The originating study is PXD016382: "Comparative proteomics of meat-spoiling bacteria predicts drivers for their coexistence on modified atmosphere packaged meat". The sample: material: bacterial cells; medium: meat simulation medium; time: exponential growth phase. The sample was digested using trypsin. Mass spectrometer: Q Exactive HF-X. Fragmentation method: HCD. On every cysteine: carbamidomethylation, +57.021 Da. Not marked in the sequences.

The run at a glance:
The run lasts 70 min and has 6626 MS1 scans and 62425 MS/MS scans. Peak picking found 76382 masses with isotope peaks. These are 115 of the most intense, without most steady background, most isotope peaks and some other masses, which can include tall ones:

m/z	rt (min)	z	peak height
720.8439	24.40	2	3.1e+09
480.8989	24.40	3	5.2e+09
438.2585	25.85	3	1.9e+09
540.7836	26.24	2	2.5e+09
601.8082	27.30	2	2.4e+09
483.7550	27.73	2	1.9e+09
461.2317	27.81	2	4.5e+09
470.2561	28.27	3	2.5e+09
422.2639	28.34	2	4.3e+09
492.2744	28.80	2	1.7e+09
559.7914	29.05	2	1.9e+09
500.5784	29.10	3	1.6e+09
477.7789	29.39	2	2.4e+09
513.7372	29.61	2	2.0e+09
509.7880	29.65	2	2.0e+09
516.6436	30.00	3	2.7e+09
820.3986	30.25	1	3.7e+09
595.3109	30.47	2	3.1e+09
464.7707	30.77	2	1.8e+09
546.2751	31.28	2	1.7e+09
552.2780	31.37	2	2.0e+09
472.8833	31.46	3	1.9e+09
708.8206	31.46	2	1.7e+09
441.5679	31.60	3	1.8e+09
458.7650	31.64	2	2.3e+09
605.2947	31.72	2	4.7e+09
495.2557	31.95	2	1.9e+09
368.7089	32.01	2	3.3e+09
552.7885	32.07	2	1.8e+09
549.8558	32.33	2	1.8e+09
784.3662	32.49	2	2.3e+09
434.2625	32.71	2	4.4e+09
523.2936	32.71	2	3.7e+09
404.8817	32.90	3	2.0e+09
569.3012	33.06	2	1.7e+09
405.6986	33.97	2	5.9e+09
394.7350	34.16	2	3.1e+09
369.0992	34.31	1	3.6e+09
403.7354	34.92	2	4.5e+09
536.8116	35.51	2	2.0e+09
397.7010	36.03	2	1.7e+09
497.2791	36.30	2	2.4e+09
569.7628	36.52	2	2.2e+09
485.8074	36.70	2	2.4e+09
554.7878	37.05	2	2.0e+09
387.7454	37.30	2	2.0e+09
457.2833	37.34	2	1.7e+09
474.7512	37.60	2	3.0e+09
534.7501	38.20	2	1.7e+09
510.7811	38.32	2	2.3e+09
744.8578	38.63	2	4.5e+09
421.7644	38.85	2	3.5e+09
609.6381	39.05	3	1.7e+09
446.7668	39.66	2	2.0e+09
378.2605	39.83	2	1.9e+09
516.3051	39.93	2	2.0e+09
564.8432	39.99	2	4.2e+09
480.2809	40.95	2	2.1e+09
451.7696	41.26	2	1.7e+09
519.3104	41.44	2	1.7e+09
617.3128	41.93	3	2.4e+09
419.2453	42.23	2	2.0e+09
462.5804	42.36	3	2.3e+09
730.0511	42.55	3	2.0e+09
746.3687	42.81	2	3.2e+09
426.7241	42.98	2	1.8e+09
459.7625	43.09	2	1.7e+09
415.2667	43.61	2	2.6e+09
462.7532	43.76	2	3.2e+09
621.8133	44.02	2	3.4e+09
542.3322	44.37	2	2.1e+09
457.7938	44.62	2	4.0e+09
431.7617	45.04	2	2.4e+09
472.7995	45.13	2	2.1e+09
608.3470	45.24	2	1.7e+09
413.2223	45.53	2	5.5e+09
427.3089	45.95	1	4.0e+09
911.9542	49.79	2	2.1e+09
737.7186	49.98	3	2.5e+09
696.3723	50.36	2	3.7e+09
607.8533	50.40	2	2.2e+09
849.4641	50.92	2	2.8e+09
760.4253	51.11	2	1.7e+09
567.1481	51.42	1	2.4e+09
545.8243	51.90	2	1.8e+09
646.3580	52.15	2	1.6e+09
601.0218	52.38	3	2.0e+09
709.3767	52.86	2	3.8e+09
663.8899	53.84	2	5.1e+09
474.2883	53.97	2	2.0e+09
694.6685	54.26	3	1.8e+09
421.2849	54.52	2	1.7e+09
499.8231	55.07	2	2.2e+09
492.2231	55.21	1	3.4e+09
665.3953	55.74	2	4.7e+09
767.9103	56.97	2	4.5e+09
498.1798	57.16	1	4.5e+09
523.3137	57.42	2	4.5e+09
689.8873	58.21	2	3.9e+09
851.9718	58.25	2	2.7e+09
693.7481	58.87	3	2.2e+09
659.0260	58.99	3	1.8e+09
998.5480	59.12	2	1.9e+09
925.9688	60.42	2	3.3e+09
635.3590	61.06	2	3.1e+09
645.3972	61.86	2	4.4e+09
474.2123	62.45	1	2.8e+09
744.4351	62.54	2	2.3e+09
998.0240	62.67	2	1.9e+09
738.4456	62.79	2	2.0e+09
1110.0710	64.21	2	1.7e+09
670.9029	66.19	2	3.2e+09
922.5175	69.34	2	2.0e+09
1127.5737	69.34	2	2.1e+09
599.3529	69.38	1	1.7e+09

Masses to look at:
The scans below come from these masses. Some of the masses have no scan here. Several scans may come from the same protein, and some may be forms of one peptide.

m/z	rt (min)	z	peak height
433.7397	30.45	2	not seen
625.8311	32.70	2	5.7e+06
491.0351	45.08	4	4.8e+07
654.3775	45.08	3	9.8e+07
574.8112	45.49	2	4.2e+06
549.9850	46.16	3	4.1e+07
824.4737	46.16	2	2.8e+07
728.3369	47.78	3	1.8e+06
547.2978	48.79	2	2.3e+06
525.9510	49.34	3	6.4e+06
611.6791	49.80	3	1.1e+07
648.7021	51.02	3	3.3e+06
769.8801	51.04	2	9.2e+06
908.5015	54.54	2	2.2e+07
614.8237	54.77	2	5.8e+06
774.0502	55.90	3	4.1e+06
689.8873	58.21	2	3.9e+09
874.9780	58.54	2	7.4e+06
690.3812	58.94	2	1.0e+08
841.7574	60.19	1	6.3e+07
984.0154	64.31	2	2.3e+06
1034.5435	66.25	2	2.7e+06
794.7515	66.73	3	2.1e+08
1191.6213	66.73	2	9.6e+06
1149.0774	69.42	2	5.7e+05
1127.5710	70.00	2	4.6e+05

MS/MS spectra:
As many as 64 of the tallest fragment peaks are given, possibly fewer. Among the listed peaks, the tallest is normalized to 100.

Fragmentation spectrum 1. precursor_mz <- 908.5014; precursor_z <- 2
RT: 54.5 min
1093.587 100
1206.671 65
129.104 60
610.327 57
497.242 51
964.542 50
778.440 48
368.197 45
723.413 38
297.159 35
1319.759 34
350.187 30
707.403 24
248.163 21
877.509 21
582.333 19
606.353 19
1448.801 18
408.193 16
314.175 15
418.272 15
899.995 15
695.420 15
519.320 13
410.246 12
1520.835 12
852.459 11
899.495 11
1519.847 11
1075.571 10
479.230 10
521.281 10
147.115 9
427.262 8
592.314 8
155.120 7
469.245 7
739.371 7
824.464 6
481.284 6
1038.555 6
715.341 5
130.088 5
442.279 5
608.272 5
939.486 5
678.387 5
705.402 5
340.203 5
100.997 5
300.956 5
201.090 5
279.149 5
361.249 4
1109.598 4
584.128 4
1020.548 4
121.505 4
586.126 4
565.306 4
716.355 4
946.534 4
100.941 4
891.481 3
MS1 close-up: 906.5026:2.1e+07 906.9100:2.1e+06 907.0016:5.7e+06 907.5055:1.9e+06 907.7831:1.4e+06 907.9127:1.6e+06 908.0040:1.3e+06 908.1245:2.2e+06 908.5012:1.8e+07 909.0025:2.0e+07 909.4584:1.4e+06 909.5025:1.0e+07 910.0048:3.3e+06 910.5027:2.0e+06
Proposed peptide: AN[-17.0265]KAELIESVATSTGLTK (75%)
Source protein: DNA-binding protein HU (RAK27_17515, A0AAW9KA31), if the peptide is right
Assigned peaks:
- y1, 147.115
- y2, 248.163
- y3, 361.249
- y4, 418.272
- y5, 519.320
- y6, 606.353
- y7, 707.403
- y8, 778.440
- y9, 877.509
- y10, 964.542
- y11, 1093.587
- y12, 1206.671
- y13, 1319.759
- y14, 1448.801
- y15, 1519.847
- y16²⁺, 824.464
- b3, 297.159
- b4, 368.197
- b5, 497.242
- b6, 610.327
- b7, 723.413
- b8, 852.459
- b9, 939.486
- b10, 1038.555
- b11, 1109.598
- y1-H2O, 129.104
- y1-NH3, 130.088
- y10-H2O, 946.534
- y11-H2O, 1075.571
- b3-H2O, 279.149
- b4-H2O, 350.187
- b5-H2O, 479.230
- b6-H2O, 592.314
- b7-H2O, 705.402
- b10-H2O, 1020.548
- a4, 340.203
- a5, 469.245
- a6, 582.333
- a7, 695.420
- prec-H2O²⁺, 899.495
- prec-NH3²⁺, 899.995
- internal AE, 201.090
- internal AEL, 314.175
- internal AELI, 427.262

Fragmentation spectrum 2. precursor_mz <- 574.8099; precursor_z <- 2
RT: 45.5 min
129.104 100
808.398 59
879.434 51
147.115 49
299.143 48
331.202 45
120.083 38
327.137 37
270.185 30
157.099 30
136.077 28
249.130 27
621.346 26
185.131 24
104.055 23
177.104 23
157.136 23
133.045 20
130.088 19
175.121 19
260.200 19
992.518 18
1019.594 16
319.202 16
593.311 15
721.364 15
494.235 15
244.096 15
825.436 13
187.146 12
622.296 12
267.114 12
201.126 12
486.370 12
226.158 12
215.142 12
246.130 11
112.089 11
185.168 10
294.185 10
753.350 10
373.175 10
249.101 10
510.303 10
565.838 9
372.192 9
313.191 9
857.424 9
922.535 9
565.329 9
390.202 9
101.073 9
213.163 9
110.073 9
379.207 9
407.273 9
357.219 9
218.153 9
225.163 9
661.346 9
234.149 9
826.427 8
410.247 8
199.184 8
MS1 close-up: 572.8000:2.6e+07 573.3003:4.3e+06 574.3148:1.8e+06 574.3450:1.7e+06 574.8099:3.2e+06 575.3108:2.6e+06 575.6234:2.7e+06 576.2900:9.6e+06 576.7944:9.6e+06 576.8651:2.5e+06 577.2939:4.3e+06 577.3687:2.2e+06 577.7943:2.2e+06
Proposed peptide: GVLASVQDMTK (99%)
Source protein: histidine kinase (RAK27_17470, A0AAW9JY17)
Assigned peaks:
- y1, 147.115
- y3, 379.207
- y4, 494.235
- y5, 622.296
- y6, 721.364
- y7, 808.398
- y8, 879.434
- y9, 992.518
- b2, 157.099
- b3, 270.185
- y1-NH3, 130.088
- b5-H2O, 410.247
- a2, 129.104
- Imm-Q, 101.073
- Imm-M, 104.055

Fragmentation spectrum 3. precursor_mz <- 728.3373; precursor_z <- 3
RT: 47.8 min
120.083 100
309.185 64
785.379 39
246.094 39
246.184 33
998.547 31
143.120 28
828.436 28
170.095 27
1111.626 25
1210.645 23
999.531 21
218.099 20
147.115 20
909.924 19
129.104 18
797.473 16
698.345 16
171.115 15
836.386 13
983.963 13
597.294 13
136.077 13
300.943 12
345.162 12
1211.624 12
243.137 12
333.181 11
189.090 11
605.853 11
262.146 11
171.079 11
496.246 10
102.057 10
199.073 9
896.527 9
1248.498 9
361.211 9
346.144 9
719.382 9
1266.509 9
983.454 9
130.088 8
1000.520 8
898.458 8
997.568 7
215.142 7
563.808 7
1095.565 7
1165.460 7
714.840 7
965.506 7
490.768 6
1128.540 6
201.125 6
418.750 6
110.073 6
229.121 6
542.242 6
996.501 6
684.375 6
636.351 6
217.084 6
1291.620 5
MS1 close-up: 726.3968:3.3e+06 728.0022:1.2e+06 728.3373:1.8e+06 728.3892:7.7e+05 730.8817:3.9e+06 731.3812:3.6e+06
Proposed peptide: ESFFNEHYETLSTTYADK selected as M+1 (99%)
Source protein: histidine kinase (RAK27_17470, A0AAW9JY17)
Assigned peaks:
- y1, 147.115
- y2, 262.146
- y3, 333.181
- y4, 496.246
- y5, 597.294
- y6, 698.345
- y7, 785.379
- y8, 898.458
- y10, 1128.540
- y11, 1291.620
- y12²⁺, 714.840
- y14²⁺, 836.386
- y15²⁺, 909.924
- y16²⁺, 983.454
- b2, 217.084
- y1-H2O, 129.104
- y1-NH3, 130.088
- b2-H2O, 199.073
- b3-H2O, 346.144
- b9-H2O, 1165.460
- b10-H2O, 1266.509
- a1, 102.057
- a2, 189.090
- Imm-H, 110.073
- Imm-F, 120.083
- Imm-Y, 136.077
- y16²⁺ isotope, 983.963

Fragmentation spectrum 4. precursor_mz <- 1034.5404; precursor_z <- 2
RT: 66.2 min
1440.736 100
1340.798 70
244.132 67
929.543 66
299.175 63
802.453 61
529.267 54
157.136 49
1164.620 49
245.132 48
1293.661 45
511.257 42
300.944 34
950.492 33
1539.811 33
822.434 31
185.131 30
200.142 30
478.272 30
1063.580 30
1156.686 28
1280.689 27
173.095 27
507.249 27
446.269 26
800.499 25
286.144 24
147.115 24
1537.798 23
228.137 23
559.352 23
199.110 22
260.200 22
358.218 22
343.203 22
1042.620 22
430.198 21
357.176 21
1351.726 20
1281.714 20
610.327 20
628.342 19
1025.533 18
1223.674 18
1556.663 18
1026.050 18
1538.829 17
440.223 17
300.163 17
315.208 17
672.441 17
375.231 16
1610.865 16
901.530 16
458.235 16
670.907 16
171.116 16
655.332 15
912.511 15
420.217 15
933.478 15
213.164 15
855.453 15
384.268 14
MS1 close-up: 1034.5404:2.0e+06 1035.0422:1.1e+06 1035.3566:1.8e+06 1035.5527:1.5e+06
Proposed peptide: TAAVDAVFETIQTTLSSGEK (99%)
Source protein: DNA-binding protein HU (RAK27_17515, A0AAW9KA31)
Assigned peaks:
- y1, 147.115
- y4, 420.217
- y5, 507.249
- y8, 822.434
- y9, 950.492
- y10, 1063.580
- y11, 1164.620
- y12, 1293.661
- y13, 1440.736
- y14, 1539.811
- y15, 1610.865
- b2, 173.095
- b3, 244.132
- b4, 343.203
- b5, 458.235
- b6, 529.267
- b7, 628.342
- y9-NH3, 933.478
- b5-H2O, 440.223
- b6-H2O, 511.257
- b7-H2O, 610.327
- a4, 315.208
- prec-H2O²⁺, 1025.533
- internal AVD, 286.144

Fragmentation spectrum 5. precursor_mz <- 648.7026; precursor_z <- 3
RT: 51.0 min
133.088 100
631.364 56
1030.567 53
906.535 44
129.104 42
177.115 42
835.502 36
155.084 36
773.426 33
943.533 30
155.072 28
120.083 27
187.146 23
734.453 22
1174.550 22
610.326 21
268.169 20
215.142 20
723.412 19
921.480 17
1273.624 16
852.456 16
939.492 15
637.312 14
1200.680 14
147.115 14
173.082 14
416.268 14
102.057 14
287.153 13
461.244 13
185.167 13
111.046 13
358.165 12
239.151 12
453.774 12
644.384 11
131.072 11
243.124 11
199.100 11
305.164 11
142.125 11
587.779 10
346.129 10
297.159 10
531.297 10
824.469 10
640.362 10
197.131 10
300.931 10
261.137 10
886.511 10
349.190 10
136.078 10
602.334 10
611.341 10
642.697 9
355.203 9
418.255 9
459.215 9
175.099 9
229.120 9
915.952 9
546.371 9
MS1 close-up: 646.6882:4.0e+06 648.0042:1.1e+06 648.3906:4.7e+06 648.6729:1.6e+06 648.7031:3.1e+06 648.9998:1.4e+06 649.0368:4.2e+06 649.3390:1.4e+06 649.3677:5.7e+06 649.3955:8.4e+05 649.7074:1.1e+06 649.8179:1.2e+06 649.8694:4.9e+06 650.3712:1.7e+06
Proposed peptide: AN[-17.0265]KAELIESVATSTGLTKK (75%)
Source protein: DNA-binding protein HU (RAK27_17515, A0AAW9KA31), if the peptide is right
Assigned peaks:
- y1, 147.115
- y5, 546.371
- y7, 734.453
- y8, 835.502
- y8²⁺, 418.255
- y9, 906.535
- y9²⁺, 453.774
- y12²⁺, 611.341
- y16²⁺, 824.469
- b3, 297.159
- b6, 610.326
- b7, 723.412
- b8, 852.456
- b9, 939.492
- y1-H2O, 129.104
- y12-H2O²⁺, 602.334
- b9-H2O, 921.480
- b9-H2O²⁺, 461.244
- prec-H2O³⁺, 642.697
- Imm-E, 102.057

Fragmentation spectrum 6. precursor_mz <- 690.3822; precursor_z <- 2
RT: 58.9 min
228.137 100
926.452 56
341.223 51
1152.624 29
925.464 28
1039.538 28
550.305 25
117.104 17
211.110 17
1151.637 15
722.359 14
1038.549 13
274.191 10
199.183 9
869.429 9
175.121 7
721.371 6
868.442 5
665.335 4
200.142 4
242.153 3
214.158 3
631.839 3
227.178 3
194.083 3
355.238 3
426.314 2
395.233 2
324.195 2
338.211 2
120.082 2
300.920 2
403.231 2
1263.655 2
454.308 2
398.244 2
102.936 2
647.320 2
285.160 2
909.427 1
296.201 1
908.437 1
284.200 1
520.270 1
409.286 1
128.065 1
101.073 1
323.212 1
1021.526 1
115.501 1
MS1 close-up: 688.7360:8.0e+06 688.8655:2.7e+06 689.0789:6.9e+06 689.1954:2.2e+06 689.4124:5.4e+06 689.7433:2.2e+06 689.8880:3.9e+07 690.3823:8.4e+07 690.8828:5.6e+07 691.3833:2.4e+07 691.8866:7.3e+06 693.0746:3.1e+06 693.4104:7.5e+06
Proposed peptide: VQLIGFGN[+0.9840]FEVR (99%)
Source protein: DNA-binding protein HU (RAK27_17515, A0AAW9KA31)
Assigned peaks:
- y1, 175.121
- y2, 274.191
- y3, 403.231
- y4, 550.305
- y5, 665.335
- y6, 722.359
- y7, 869.429
- y8, 926.452
- y9, 1039.538
- y9²⁺, 520.270
- y10, 1152.624
- b2, 228.137
- b3, 341.223
- b4, 454.308
- y5-H2O, 647.320
- y8-H2O, 908.437
- y8-NH3, 909.427
- y9-H2O, 1021.526
- y11-NH3, 1263.655
- y11-H2O²⁺, 631.839
- b2-NH3, 211.110
- b3-H2O, 323.212
- b3-NH3, 324.195
- a2, 200.142
- a4, 426.314
- internal LI-CO, 199.183
- internal QL-CO, 214.158
- internal LI, 227.178
- internal QL, 242.153
- internal LIG, 284.200
- internal QLI, 355.238
- Imm-Q, 101.073
- Imm-F, 120.082

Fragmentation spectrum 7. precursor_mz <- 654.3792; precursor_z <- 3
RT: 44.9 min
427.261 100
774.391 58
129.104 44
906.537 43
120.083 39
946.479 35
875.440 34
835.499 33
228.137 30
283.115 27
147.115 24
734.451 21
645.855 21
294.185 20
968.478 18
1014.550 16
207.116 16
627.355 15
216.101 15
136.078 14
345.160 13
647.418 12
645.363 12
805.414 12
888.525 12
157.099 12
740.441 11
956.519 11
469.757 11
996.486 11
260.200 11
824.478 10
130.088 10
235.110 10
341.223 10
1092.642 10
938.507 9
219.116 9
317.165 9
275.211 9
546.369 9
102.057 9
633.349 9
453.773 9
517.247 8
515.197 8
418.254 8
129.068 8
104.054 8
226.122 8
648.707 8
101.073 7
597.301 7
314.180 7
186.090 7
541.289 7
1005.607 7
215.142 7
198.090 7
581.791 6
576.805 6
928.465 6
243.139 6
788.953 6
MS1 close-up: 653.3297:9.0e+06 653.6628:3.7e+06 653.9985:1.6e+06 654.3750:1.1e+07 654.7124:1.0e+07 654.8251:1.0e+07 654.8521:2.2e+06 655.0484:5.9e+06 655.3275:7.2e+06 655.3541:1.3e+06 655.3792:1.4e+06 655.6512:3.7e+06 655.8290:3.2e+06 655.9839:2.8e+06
Proposed peptide: ANKAELIESVATSTGLTKK (99%)
Source protein: DNA-binding protein HU (RAK27_17515, A0AAW9KA31)
Assigned peaks:
- y1, 147.115
- y2, 275.211
- y5, 546.369
- y6, 647.418
- y7, 734.451
- y8, 835.499
- y8²⁺, 418.254
- y9, 906.537
- y9²⁺, 453.773
- y10, 1005.607
- y11, 1092.642
- y15²⁺, 788.953
- y16²⁺, 824.478
- y17²⁺, 888.525
- b2, 186.090
- b6, 627.355
- b6²⁺, 314.180
- b7, 740.441
- b9, 956.519
- y1-H2O, 129.104
- y1-NH3, 130.088
- b9-H2O, 938.507
- b9-H2O²⁺, 469.757
- prec-NH3³⁺, 648.707
- internal AELI, 427.261
- Imm-E, 102.057
Likely interfering peptide: GASFATPNMGDIK, charge 2, m/z 654.83; its peaks: b2 129.068, b3 216.101, y2 260.200, y7 774.391, y8 875.440, y9 946.479

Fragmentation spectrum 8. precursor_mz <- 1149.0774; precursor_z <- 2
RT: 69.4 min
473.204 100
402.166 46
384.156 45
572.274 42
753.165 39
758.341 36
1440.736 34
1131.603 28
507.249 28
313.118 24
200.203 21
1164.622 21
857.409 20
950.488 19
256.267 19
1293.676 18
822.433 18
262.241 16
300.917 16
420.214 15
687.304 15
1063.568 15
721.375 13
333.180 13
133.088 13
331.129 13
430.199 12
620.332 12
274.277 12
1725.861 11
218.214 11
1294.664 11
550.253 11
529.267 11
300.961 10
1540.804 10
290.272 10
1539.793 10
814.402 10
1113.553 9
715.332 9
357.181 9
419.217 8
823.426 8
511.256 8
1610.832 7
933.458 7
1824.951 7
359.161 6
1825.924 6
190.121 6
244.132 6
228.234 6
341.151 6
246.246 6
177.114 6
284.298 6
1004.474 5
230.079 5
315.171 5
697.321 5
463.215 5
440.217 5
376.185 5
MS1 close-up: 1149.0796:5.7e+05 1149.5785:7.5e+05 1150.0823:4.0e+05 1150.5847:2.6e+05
Against scan 4, this peptide measures about 229.07 Da heavier. The peaks in common include that scan's y8, y9, y10, y11, y12, y13, y14 and y15. Shifted by that mass: that scan's b2 to 402.166 (b4 here), b3 to 473.204 (b5 here), b4 to 572.274 (b6 here), b5 to 687.304 (b7 here), b6 to 758.341 (b8 here).
Proposed peptide: [+43.0058]-DATAAVDAVFETIQTTLSSGEK (90%)
Source protein: DNA-binding protein HU (RAK27_17515, A0AAW9KA31)
Assigned peaks:
- y3, 333.180
- y4, 420.214
- y5, 507.249
- y6, 620.332
- y7, 721.375
- y8, 822.433
- y9, 950.488
- y10, 1063.568
- y11, 1164.622
- y12, 1293.676
- y13, 1440.736
- y14, 1539.793
- y15, 1610.832
- y16, 1725.861
- y17, 1824.951
- b2, 230.079
- b3, 331.129
- b4, 402.166
- b5, 473.204
- b6, 572.274
- b7, 687.304
- b8, 758.341
- b9, 857.409
- b10, 1004.474
- y3-H2O, 315.171
- y9-NH3, 933.458
- b3-H2O, 313.118
- b4-H2O, 384.156
- internal ATA, 244.132
- internal AAVD, 357.181
- y14 isotope, 1540.804

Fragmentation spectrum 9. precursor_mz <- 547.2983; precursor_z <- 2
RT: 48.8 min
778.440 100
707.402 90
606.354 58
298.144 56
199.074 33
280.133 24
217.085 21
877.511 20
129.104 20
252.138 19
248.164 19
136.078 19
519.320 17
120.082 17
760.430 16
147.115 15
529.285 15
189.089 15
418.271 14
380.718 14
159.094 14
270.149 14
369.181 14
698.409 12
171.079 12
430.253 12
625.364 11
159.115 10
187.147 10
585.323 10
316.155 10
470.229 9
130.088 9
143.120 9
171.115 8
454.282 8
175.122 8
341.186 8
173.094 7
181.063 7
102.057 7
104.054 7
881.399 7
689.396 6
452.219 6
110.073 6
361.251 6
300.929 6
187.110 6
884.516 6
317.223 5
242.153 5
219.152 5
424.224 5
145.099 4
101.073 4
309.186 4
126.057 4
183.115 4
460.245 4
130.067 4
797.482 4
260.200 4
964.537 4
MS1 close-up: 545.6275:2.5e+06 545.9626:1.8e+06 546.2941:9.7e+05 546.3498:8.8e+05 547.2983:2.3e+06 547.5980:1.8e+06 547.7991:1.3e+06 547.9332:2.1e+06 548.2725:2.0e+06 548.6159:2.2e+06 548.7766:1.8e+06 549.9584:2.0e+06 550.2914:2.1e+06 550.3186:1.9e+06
Proposed peptide: ESVATSTGLTK (99%)
Source protein: DNA-binding protein HU (RAK27_17515, A0AAW9KA31)
Assigned peaks:
- y1, 147.115
- y2, 248.164
- y3, 361.251
- y4, 418.271
- y5, 519.320
- y6, 606.354
- y7, 707.402
- y8, 778.440
- y9, 877.511
- y10, 964.537
- b2, 217.085
- b3, 316.155
- y1-H2O, 129.104
- y1-NH3, 130.088
- y7-H2O, 689.396
- y8-H2O, 760.430
- y8-H2O²⁺, 380.718
- y9-H2O²⁺, 430.253
- b2-H2O, 199.074
- b3-H2O, 298.144
- b4-H2O, 369.181
- b5-H2O, 470.229
- a1, 102.057
- a2, 189.089
- internal VA-CO, 143.120
- internal AT-CO, 145.099
- internal SV-CO, 159.115
- internal VA, 171.115
- internal AT, 173.094
- internal SV, 187.110

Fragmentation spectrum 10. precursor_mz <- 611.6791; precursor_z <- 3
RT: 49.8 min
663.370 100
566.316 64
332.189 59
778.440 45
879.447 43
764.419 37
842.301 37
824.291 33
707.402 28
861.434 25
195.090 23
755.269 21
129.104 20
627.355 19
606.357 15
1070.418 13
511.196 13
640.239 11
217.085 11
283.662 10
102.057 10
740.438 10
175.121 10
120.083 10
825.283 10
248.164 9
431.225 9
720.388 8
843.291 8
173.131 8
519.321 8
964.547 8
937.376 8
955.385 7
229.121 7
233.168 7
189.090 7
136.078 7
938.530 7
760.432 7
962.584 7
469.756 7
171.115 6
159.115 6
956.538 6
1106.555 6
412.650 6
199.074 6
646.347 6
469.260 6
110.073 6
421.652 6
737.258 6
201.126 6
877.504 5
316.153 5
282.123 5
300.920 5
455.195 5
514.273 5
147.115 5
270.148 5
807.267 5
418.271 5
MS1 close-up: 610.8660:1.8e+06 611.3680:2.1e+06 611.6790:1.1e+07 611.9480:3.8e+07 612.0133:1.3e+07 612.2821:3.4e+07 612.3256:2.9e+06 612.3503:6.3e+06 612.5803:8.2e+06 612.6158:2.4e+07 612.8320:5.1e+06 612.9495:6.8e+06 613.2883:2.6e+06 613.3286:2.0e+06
Relative to scan 7, the neutral mass is about 128.10 Da lighter. Shared peaks include that scan's b6, b7 and y1. Shifted by that mass: that scan's y5 to 418.271 (y4 here), y6 to 519.321 (y5 here), y7 to 606.357 (y6 here), y8 to 707.402 (y7 here), y9 to 778.440 (y8 here).
Proposed peptide: ANKAELIESVATSTGLTK (99%)
Source protein: DNA-binding protein HU (RAK27_17515, A0AAW9KA31)
Assigned peaks:
- y1, 147.115
- y2, 248.164
- y4, 418.271
- y5, 519.321
- y6, 606.357
- y7, 707.402
- y8, 778.440
- y9, 877.504
- y10, 964.547
- b5, 514.273
- b6, 627.355
- b7, 740.438
- y1-H2O, 129.104
- y4-NH3²⁺, 201.126
- y8-H2O, 760.432
- b9-H2O²⁺, 469.756
- Imm-E, 102.057

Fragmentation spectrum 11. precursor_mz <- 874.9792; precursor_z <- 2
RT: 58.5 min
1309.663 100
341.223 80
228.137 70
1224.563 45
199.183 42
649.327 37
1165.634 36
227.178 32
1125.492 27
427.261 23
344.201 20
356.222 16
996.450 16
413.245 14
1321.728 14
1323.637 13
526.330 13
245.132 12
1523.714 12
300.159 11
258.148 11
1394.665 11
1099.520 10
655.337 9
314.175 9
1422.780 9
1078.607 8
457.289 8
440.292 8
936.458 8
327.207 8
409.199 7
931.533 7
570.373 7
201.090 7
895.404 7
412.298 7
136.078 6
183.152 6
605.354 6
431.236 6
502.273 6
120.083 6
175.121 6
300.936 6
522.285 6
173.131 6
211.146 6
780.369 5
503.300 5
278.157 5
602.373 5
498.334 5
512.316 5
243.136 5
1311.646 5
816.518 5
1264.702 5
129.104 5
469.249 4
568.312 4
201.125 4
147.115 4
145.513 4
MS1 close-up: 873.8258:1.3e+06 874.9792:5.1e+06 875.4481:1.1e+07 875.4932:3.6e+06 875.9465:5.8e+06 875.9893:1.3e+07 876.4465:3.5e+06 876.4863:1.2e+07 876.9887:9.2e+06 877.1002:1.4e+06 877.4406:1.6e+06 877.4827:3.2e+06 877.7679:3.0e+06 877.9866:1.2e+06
Proposed peptide: INLVPLYSEDMVTVR (99%)
Source protein: histidine kinase (RAK27_17470, A0AAW9JY17)
Assigned peaks:
- y1, 175.121
- y5, 605.354
- y8, 936.458
- y9, 1099.520
- y11, 1309.663
- y11²⁺, 655.337
- b2, 228.137
- b3, 341.223
- b4, 440.292
- a4, 412.298
- internal NLV, 327.207
- internal MVTV, 431.236
- Imm-Y, 136.078
Likely interfering peptide: LIEAVVETDEELMMK, charge 2, m/z 875.45; its peaks: y1 147.115, b2 227.178, y2 278.157, b3 356.222, y3 409.199, b4 427.261, y4 522.285, b5 526.330, y6 780.369, y7 895.404, y8 996.450, y9 1125.492, y10 1224.563, y11 1323.637, y12 1394.665, y13 1523.714

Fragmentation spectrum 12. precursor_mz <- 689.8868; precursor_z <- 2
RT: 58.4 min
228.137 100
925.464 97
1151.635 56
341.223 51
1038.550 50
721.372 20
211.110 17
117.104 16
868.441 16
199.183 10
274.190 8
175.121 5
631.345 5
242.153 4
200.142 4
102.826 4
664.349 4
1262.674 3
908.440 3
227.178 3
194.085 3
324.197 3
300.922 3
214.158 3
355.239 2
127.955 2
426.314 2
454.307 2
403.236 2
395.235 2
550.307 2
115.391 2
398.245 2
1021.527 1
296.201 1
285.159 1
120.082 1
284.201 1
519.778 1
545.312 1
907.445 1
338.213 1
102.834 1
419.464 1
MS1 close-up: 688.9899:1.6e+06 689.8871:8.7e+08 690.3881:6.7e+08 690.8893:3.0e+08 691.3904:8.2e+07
Relative to scan 6, the neutral mass is about 0.99 Da lighter. Shared peaks include scan 6's b2, b3, b4, y1, y2, y3 and y4. Moved by the same mass: scan 6's y5 to 664.349, y6 to 721.372, y7 to 868.441, y8 to 925.464, y9 to 1038.550.
Proposed peptide: VQLIGFGNFEVR (99%)
Source protein: DNA-binding protein HU (RAK27_17515, A0AAW9KA31)
Assigned peaks:
- y1, 175.121
- y2, 274.190
- y3, 403.236
- y4, 550.307
- y5, 664.349
- y6, 721.372
- y7, 868.441
- y8, 925.464
- y9, 1038.550
- y9²⁺, 519.778
- y10, 1151.635
- b2, 228.137
- b3, 341.223
- b4, 454.307
- y8-H2O, 907.445
- y8-NH3, 908.440
- y9-NH3, 1021.527
- y11-NH3, 1262.674
- y11-H2O²⁺, 631.345
- b2-NH3, 211.110
- b3-NH3, 324.197
- a2, 200.142
- a4, 426.314
- internal LI-CO, 199.183
- internal QL-CO, 214.158
- internal LI, 227.178
- internal QL, 242.153
- internal LIG, 284.201
- internal QLI, 355.239
- Imm-F, 120.082

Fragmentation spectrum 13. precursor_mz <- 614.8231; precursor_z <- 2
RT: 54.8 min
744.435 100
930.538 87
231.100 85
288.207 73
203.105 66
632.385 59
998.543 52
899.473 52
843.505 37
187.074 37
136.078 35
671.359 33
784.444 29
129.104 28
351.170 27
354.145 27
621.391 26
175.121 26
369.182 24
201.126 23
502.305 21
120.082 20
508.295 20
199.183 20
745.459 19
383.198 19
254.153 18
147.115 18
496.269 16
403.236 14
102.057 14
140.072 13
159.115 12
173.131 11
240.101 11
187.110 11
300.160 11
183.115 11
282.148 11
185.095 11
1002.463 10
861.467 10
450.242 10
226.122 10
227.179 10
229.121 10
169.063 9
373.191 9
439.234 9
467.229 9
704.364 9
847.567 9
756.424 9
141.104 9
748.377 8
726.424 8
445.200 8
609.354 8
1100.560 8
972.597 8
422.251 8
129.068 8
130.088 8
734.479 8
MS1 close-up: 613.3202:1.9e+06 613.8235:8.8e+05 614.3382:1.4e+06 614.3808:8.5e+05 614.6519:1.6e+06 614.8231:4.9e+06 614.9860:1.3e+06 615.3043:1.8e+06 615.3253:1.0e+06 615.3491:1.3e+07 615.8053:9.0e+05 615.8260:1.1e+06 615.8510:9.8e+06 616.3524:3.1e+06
Proposed peptide: TEVDLYSFVR (99%)
Source protein: histidine kinase (RAK27_17470, A0AAW9JY17)
Assigned peaks:
- y1, 175.121
- y4, 508.295
- y5, 671.359
- y6, 784.444
- y7, 899.473
- y7²⁺, 450.242
- y8, 998.543
- b2, 231.100
- b4, 445.200
- a2, 203.105
- Imm-E, 102.057
- Imm-F, 120.082
- Imm-Y, 136.078
Likely interfering peptide: EGISVEIVDLR, charge 2, m/z 615.35; its peaks: b2 187.074, y2 288.207, b3 300.160, y3 403.236, y4 502.305, y6 744.435, y7 843.505, y8 930.538

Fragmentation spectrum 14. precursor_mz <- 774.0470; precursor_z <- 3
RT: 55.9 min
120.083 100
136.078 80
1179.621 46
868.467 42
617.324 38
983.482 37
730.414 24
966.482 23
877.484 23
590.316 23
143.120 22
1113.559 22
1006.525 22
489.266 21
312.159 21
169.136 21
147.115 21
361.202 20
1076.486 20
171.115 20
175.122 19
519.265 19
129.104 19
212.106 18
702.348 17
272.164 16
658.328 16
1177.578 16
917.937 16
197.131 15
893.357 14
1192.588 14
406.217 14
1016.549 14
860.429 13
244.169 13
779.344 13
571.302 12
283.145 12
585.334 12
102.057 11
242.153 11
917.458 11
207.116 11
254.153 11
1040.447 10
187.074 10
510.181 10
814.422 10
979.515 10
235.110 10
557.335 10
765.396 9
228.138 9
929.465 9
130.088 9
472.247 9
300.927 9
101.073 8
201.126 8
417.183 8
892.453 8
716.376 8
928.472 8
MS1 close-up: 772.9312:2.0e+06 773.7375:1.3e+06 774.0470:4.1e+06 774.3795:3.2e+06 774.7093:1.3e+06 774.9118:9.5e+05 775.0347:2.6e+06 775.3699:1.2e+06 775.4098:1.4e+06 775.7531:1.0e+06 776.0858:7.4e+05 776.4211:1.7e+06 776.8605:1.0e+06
Proposed peptide: DKDLLMSNPNGEEFLQQWR (99%)
Source protein: histidine kinase (RAK27_17470, A0AAW9JY17)
Assigned peaks:
- y1, 175.122
- y2, 361.202
- y3, 489.266
- y4, 617.324
- y5, 730.414
- y6, 877.484
- y7, 1006.525
- y9, 1192.588
- y11²⁺, 702.348
- b4, 472.247
- b5, 585.334
- b6, 716.376
- b8, 917.458
- a5, 557.335
- Imm-Q, 101.073
- Imm-E, 102.057
- Imm-F, 120.083

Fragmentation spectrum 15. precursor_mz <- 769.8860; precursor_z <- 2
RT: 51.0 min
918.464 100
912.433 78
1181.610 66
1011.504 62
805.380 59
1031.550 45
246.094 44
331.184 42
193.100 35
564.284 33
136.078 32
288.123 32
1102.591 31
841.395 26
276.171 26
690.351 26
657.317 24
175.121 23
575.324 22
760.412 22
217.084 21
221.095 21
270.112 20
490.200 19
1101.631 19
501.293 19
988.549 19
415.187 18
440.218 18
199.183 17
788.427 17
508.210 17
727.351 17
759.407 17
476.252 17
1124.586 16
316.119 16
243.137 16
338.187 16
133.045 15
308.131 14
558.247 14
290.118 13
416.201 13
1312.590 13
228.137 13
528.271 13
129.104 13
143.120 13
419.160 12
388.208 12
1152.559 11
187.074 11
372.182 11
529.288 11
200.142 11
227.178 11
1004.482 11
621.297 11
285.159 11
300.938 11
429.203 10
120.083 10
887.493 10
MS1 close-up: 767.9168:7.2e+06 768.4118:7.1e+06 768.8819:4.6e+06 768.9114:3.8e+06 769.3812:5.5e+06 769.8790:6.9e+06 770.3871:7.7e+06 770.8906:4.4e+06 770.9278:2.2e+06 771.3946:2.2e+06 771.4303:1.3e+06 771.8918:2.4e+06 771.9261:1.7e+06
Proposed peptide: GYSEAILDDVAETR (90%)
Source protein: histidine kinase (RAK27_17470, A0AAW9JY17)
Assigned peaks:
- y1, 175.121
- y2, 276.171
- y4, 476.252
- y5, 575.324
- y6, 690.351
- y7, 805.380
- y8, 918.464
- y9, 1031.550
- y10, 1102.591
- b2, 221.095
- b3, 308.131
- b5, 508.210
- b6, 621.297
- b3-H2O, 290.118
- b4-H2O, 419.160
- b5-H2O, 490.200
- a2, 193.100
- internal SEA-H2O, 270.112
- internal SEA, 288.123
- internal DVAE, 415.187
- Imm-Y, 136.078
Likely interfering peptide: MGGIGLVANYPEYR, charge 2, m/z 770.40; its peaks: b3 246.094, y2 338.187, b5 416.201, b6 529.288, y4 564.284, y5 727.351, y6 841.395, y7 912.433, y8 1011.504, y9 1124.586, y10 1181.610

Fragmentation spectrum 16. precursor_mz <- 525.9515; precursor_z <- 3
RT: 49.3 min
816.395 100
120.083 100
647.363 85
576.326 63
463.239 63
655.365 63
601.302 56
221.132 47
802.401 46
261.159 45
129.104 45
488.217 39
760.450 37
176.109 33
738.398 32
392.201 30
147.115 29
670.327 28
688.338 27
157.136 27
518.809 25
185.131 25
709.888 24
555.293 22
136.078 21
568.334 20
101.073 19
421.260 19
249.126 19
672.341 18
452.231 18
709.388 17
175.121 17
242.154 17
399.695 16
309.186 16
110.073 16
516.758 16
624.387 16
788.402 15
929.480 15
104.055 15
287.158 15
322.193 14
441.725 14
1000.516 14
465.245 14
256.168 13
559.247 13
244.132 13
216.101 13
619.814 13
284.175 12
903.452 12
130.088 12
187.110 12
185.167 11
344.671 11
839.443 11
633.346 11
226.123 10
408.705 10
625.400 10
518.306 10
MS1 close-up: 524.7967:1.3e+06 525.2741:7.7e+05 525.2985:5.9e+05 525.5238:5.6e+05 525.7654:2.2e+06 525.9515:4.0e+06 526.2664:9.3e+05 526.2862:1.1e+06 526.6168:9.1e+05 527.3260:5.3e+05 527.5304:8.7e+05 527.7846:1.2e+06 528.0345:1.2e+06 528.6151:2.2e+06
Proposed peptide: SRDELSQLALAMNK (99%)
Source protein: histidine kinase (RAK27_17470, A0AAW9JY17)
Assigned peaks:
- y1, 147.115
- y2, 261.159
- y3, 392.201
- y4, 463.239
- y5, 576.326
- y6, 647.363
- y7, 760.450
- b4, 488.217
- b5, 601.302
- b6, 688.338
- b6²⁺, 344.671
- b7, 816.395
- b7²⁺, 408.705
- b8, 929.480
- b8²⁺, 465.245
- b9, 1000.516
- y1-H2O, 129.104
- y1-NH3, 130.088
- y2-NH3, 244.132
- b6-H2O, 670.327
- b7-H2O²⁺, 399.695
- a7, 788.402
- internal LA-CO, 157.136
- internal LA, 185.131
- internal SQ, 216.101
- internal QL, 242.154
- internal ALA, 256.168
- Imm-Q, 101.073
- Imm-M, 104.055

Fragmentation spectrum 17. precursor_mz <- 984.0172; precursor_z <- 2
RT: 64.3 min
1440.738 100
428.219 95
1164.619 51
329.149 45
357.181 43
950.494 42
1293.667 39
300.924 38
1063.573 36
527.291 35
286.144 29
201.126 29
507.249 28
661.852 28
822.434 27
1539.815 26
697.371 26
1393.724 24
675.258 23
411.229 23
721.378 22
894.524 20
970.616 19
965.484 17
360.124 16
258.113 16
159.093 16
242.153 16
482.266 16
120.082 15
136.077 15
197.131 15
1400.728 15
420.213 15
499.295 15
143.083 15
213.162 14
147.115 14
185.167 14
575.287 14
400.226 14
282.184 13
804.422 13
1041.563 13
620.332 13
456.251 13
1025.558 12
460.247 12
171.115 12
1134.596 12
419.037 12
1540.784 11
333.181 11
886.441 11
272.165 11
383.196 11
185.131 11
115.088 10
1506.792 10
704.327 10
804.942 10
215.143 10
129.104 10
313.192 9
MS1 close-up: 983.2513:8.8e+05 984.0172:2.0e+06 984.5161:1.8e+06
Compared with scan 4, the neutral mass is about 101.05 Da lighter. The peaks in common include that scan's y5, y8, y9, y10, y11, y12, y13 and y14. Moved by the same mass: scan 4's b3 to 143.083 (b2 here), b4 to 242.153 (b3 here), b5 to 357.181 (b4 here), b6 to 428.219 (b5 here), b7 to 527.291 (b6 here).
Proposed peptide: AAVDAVFETIQTTLSSGEK (99%)
Source protein: DNA-binding protein HU (RAK27_17515, A0AAW9KA31)
Assigned peaks:
- y1, 147.115
- y3, 333.181
- y4, 420.213
- y5, 507.249
- y6, 620.332
- y7, 721.378
- y8, 822.434
- y9, 950.494
- y10, 1063.573
- y11, 1164.619
- y12, 1293.667
- y13, 1440.738
- y14, 1539.815
- b2, 143.083
- b3, 242.153
- b4, 357.181
- b5, 428.219
- b6, 527.291
- y1-H2O, 129.104
- y8-H2O, 804.422
- b9-H2O, 886.441
- a2, 115.088
- a5, 400.226
- a6, 499.295
- internal AV, 171.115
- internal TI-H2O, 197.131
- internal LS, 201.126
- internal TI, 215.143
- internal AVD, 286.144
- Imm-F, 120.082

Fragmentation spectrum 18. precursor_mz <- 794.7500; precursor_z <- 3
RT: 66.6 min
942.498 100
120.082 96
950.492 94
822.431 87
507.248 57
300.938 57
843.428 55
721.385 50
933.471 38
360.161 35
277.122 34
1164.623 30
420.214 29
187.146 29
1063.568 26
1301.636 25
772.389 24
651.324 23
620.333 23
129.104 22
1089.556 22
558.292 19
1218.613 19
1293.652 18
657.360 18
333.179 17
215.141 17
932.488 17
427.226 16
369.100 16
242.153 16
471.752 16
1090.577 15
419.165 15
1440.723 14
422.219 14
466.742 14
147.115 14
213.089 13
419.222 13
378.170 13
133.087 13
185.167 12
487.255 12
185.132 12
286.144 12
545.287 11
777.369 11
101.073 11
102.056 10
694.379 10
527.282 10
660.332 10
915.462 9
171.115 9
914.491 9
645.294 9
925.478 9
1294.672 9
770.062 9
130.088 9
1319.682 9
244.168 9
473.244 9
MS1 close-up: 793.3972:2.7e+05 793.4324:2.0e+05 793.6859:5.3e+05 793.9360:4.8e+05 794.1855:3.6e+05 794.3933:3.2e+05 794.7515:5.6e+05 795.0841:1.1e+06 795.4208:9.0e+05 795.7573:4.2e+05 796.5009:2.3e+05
Relative to scan 4, the neutral mass is about 314.16 Da heavier. Shared peaks include scan 4's y4, y5, y8, y9, y10, y11, y12 and y13. Moved by the same mass: that scan's b2 to 487.255 (b5 here), b3 to 558.292 (b6 here), b4 to 657.360 (b7 here), b5 to 772.389 (b8 here), b6 to 843.428 (b9 here).
Proposed peptide: KDATAAVDAVFETIQTTLSSGEK (99%)
Source protein: DNA-binding protein HU (RAK27_17515, A0AAW9KA31)
Assigned peaks:
- y1, 147.115
- y3, 333.179
- y4, 420.214
- y5, 507.248
- y6, 620.333
- y7, 721.385
- y8, 822.431
- y9, 950.492
- y10, 1063.568
- y11, 1164.623
- y12, 1293.652
- y13, 1440.723
- b5, 487.255
- b6, 558.292
- b7, 657.360
- b8, 772.389
- b9, 843.428
- b9²⁺, 422.219
- b10, 942.498
- b10²⁺, 471.752
- b11, 1089.556
- b11²⁺, 545.287
- b12, 1218.613
- b13, 1319.682
- b13²⁺, 660.332
- y1-H2O, 129.104
- y1-NH3, 130.088
- y9-H2O, 932.488
- y9-NH3, 933.471
- y9-H2O²⁺, 466.742
- b10-NH3, 925.478
- b13-H2O, 1301.636
- b13-H2O²⁺, 651.324
- internal AV, 171.115
- internal TI-CO, 187.146
- internal TI, 215.141
- internal IQ, 242.153
- internal FE, 277.122
- internal AVD, 286.144
- internal FET-H2O, 360.161
- internal FET, 378.170
- Imm-Q, 101.073
- Imm-E, 102.056
- Imm-F, 120.082

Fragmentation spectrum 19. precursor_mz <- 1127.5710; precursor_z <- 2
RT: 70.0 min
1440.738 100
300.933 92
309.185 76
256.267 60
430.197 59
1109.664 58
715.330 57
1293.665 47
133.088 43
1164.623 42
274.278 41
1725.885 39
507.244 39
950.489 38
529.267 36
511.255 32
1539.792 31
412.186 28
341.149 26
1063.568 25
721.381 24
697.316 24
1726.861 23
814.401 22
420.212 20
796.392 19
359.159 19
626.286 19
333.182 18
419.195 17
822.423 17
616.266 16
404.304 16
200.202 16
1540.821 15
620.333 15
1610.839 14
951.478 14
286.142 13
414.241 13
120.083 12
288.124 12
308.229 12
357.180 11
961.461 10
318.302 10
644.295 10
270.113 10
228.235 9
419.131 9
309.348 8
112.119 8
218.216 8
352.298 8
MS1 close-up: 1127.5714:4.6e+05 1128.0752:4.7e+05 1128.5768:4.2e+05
Compared with scan 8, this peptide measures about 43.01 Da lighter. Recurring here: that scan's y9, y10, y11, y12, y13, y14, y15 and y16. Shifted by that mass: that scan's b3 to 288.124, b4 to 359.159, b5 to 430.197, b6 to 529.267, b7 to 644.295.
Proposed peptide: DATAAVDAVFETIQTTLSSGEK (99%)
Source protein: DNA-binding protein HU (RAK27_17515, A0AAW9KA31)
Assigned peaks:
- y3, 333.182
- y4, 420.212
- y5, 507.244
- y6, 620.333
- y7, 721.381
- y8, 822.423
- y9, 950.489
- y10, 1063.568
- y11, 1164.623
- y12, 1293.665
- y13, 1440.738
- y14, 1539.792
- y15, 1610.839
- y16, 1725.885
- b3, 288.124
- b4, 359.159
- b5, 430.197
- b6, 529.267
- b7, 644.295
- b8, 715.330
- b9, 814.401
- b10, 961.461
- b3-H2O, 270.113
- b4-H2O, 341.149
- b5-H2O, 412.186
- b6-H2O, 511.255
- b7-H2O, 626.286
- b8-H2O, 697.316
- b9-H2O, 796.392
- internal AVD, 286.142
- internal AAVD, 357.180
- Imm-F, 120.083

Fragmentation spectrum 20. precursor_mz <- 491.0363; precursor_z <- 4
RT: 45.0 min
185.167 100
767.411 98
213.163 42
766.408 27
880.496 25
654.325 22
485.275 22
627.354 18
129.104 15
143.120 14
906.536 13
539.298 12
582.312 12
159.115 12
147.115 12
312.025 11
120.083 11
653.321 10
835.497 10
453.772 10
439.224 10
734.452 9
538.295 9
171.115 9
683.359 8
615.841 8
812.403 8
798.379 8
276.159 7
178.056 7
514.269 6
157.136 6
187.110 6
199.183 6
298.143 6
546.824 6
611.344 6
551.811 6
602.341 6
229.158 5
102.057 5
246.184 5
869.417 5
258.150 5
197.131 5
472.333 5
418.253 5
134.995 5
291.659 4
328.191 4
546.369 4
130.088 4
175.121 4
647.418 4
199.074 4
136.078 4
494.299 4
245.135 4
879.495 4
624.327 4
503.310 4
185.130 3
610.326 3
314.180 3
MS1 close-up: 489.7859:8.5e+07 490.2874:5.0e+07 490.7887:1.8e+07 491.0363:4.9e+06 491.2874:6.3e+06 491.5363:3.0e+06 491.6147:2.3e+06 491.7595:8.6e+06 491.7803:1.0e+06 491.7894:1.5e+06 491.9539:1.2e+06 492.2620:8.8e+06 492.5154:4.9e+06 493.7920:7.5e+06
Same neutral mass as scan 7, at another charge and at about the same time. Recurring here: that scan's y1, y5, y6, y7, y8, y8²⁺, y9 and y9²⁺.
Proposed peptide: ANKAELIESVATSTGLTKK (99%)
Source protein: DNA-binding protein HU (RAK27_17515, A0AAW9KA31)
Assigned peaks:
- y1, 147.115
- y5, 546.369
- y6, 647.418
- y7, 734.452
- y8, 835.497
- y8²⁺, 418.253
- y9, 906.536
- y9²⁺, 453.772
- y10²⁺, 503.310
- y11²⁺, 546.824
- y12²⁺, 611.344
- b5, 514.269
- b6, 627.354
- b6²⁺, 314.180
- y1-H2O, 129.104
- y1-NH3, 130.088
- y10-H2O²⁺, 494.299
- y12-H2O²⁺, 602.341
- b6-NH3, 610.326
- Imm-E, 102.057
Likely interfering peptide: VLLDVYEK, charge 2, m/z 489.79; its peaks: b2 213.163, y2 276.159, y3 439.224, y4 538.295, y5 653.321, y6 766.408, y7 879.495

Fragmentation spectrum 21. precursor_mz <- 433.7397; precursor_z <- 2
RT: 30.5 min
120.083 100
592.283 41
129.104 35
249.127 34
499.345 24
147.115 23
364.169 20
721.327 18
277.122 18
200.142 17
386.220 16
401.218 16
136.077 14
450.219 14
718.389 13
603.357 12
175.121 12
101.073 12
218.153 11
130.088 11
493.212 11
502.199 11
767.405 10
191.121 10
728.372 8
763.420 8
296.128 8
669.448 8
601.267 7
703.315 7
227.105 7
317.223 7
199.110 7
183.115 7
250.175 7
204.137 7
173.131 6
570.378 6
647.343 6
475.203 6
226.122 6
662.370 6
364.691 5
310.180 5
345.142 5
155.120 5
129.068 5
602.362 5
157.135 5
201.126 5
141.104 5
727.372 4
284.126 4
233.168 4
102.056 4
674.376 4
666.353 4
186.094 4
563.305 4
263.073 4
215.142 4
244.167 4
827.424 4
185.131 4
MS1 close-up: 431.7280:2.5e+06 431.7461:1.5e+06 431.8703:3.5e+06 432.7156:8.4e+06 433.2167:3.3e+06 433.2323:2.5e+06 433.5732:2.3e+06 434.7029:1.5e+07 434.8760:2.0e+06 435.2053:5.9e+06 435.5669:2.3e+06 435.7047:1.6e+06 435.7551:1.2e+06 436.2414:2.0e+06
Proposed peptide: VTDQIYK (60%) or SIQDLYK (10%)
Source protein: Magnesium-transporting ATPase, P-type 1 (mgtA, A0AAW9JVK3), if the peptide is right
Assigned peaks for the leading candidate:
- y1, 147.115
- y2, 310.180
- y5, 666.353
- y6, 767.405
- b2, 201.126
- y1-H2O, 129.104
- y1-NH3, 130.088
- b2-H2O, 183.115
- a2, 173.131
- Imm-Q, 101.073
- Imm-Y, 136.077
Likely interfering peptide: FEVECGK, charge 2, m/z 434.70; its peaks: y2 204.137, b2 277.122, y3 364.169, y4 493.212, y5 592.283, y6 721.327

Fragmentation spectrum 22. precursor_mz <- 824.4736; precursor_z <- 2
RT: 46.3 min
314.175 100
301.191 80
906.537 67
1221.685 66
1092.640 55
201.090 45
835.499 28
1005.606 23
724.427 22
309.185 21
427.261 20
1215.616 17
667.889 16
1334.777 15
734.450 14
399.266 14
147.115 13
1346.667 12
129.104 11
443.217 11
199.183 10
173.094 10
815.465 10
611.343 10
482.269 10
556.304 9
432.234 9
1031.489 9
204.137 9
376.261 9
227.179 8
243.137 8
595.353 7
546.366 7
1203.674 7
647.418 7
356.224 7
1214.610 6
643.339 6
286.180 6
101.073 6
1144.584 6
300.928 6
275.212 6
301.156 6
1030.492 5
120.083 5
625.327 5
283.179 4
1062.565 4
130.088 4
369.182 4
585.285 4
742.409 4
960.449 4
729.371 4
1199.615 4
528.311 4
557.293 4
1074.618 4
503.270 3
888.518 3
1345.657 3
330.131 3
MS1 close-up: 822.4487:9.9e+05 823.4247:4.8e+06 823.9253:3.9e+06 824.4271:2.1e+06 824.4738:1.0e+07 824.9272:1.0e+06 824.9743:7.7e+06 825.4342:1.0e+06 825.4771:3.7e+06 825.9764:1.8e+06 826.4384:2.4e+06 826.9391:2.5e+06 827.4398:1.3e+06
Against scan 7, the neutral mass is about 313.18 Da lighter. Shared peaks include that scan's y2, y5, y6, y7, y8, y9, y10 and y11. Moved by the same mass, divided by the ion's charge: that scan's b6 to 314.175 (b3 here), b7 to 427.261 (b4 here), b9 to 643.339 (b6 here), y16²⁺ to 667.889 (y13²⁺ here).
Proposed peptide: AELIESVATSTGLTKK (99%)
Source protein: DNA-binding protein HU (RAK27_17515, A0AAW9KA31)
Assigned peaks:
- y1, 147.115
- y2, 275.212
- y3, 376.261
- y5, 546.366
- y6, 647.418
- y7, 734.450
- y8, 835.499
- y9, 906.537
- y10, 1005.606
- y11, 1092.640
- y12, 1221.685
- y12²⁺, 611.343
- y13, 1334.777
- y13²⁺, 667.889
- y14²⁺, 724.427
- b2, 201.090
- b3, 314.175
- b4, 427.261
- b5, 556.304
- b6, 643.339
- b7, 742.409
- y1-H2O, 129.104
- y1-NH3, 130.088
- y12-H2O, 1203.674
- b6-H2O, 625.327
- a2, 173.094
- a3, 286.180
- a4, 399.266
- a5, 528.311
- prec-H2O²⁺, 815.465
- internal LI-CO, 199.183
- internal LI, 227.179
- internal EL, 243.137
- internal ELI, 356.224
Likely interfering peptide: TAQFHCTLALAMPGK, charge 2, m/z 823.42; its peaks: y2 204.137, b3 301.156, y3 301.191, y4 432.234, y5 503.270, b5 585.285, b9 1030.492, b11 1214.610, b12 1345.657

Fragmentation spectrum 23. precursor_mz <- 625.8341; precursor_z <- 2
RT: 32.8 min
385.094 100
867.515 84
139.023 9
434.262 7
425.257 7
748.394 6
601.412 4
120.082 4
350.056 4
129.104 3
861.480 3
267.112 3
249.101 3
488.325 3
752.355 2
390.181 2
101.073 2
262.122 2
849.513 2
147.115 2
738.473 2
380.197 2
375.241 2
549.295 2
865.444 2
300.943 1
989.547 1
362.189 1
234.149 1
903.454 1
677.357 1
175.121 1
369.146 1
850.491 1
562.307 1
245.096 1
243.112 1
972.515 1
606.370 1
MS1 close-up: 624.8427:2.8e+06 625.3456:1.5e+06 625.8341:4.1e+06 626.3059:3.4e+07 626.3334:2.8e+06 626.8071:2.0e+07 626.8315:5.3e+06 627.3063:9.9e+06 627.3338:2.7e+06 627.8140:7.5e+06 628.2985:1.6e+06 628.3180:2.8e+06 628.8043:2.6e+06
Proposed peptide: FNQIAQSSEVK (90%)
Source protein: histidine kinase (RAK27_17470, A0AAW9JY17)
Assigned peaks:
- y1, 147.115
- y5, 549.295
- y6, 677.357
- y7, 748.394
- y8, 861.480
- y9, 989.547
- b2, 262.122
- b3, 390.181
- y1-H2O, 129.104
- y9-NH3, 972.515
- b2-NH3, 245.096
- a3, 362.189
- Imm-Q, 101.073
- Imm-F, 120.082

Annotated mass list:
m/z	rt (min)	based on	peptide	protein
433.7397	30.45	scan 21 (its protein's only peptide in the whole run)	VTDQIYK (uncertain)	mgtA, if the peptide is right (rests on one peptide)
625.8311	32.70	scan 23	FNQIAQSSEVK	histidine kinase (A0AAW9JY17)
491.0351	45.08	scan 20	ANKAELIESVATSTGLTKK	DNA-binding protein HU (A0AAW9KA31)
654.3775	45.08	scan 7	ANKAELIESVATSTGLTKK	DNA-binding protein HU (A0AAW9KA31)
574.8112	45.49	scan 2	GVLASVQDMTK	histidine kinase (A0AAW9JY17)
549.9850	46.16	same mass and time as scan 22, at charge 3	AELIESVATSTGLTKK	DNA-binding protein HU (A0AAW9KA31)
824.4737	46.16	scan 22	AELIESVATSTGLTKK	DNA-binding protein HU (A0AAW9KA31)
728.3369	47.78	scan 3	ESFFNEHYETLSTTYADK selected as M+1	histidine kinase (A0AAW9JY17)
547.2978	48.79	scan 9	ESVATSTGLTK	DNA-binding protein HU (A0AAW9KA31)
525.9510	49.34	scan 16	SRDELSQLALAMNK	histidine kinase (A0AAW9JY17)
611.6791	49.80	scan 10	ANKAELIESVATSTGLTK	DNA-binding protein HU (A0AAW9KA31)
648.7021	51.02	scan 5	AN[-17.0265]KAELIESVATSTGLTKK (uncertain)	DNA-binding protein HU (A0AAW9KA31), if the peptide is right
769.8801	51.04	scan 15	GYSEAILDDVAETR	histidine kinase (A0AAW9JY17)
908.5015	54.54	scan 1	AN[-17.0265]KAELIESVATSTGLTK (uncertain)	DNA-binding protein HU (A0AAW9KA31), if the peptide is right
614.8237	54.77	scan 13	TEVDLYSFVR	histidine kinase (A0AAW9JY17)
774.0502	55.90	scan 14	DKDLLMSNPNGEEFLQQWR	histidine kinase (A0AAW9JY17)
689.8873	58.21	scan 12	VQLIGFGNFEVR	DNA-binding protein HU (A0AAW9KA31)
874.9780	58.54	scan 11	INLVPLYSEDMVTVR	histidine kinase (A0AAW9JY17)
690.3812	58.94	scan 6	VQLIGFGN[+0.9840]FEVR	DNA-binding protein HU (A0AAW9KA31)
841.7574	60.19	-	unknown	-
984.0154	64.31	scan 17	AAVDAVFETIQTTLSSGEK	DNA-binding protein HU (A0AAW9KA31)
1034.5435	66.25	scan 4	TAAVDAVFETIQTTLSSGEK	DNA-binding protein HU (A0AAW9KA31)
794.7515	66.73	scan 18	KDATAAVDAVFETIQTTLSSGEK	DNA-binding protein HU (A0AAW9KA31)
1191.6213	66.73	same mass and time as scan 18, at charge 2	KDATAAVDAVFETIQTTLSSGEK	DNA-binding protein HU (A0AAW9KA31)
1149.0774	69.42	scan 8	[+43.0058]-DATAAVDAVFETIQTTLSSGEK	DNA-binding protein HU (A0AAW9KA31)
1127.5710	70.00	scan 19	DATAAVDAVFETIQTTLSSGEK	DNA-binding protein HU (A0AAW9KA31)

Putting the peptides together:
- Scans 2, 3, 11, 13, 14, 15, 16 and 23: 8 peptides of histidine kinase (RAK27_17470, A0AAW9JY17). These scans cover residues 89-106, 222-235, 271-289, 331-356, 384-397, 437-446 and 452-462 of its 600 residues.
- Scans 4, 6, 7, 8, 9, 10, 12, 17, 18, 19, 20 and 22: 9 peptides of DNA-binding protein HU (RAK27_17515, A0AAW9KA31). These scans cover residues 2-54 of its 91 residues. Scans 1 and 5 may belong here too.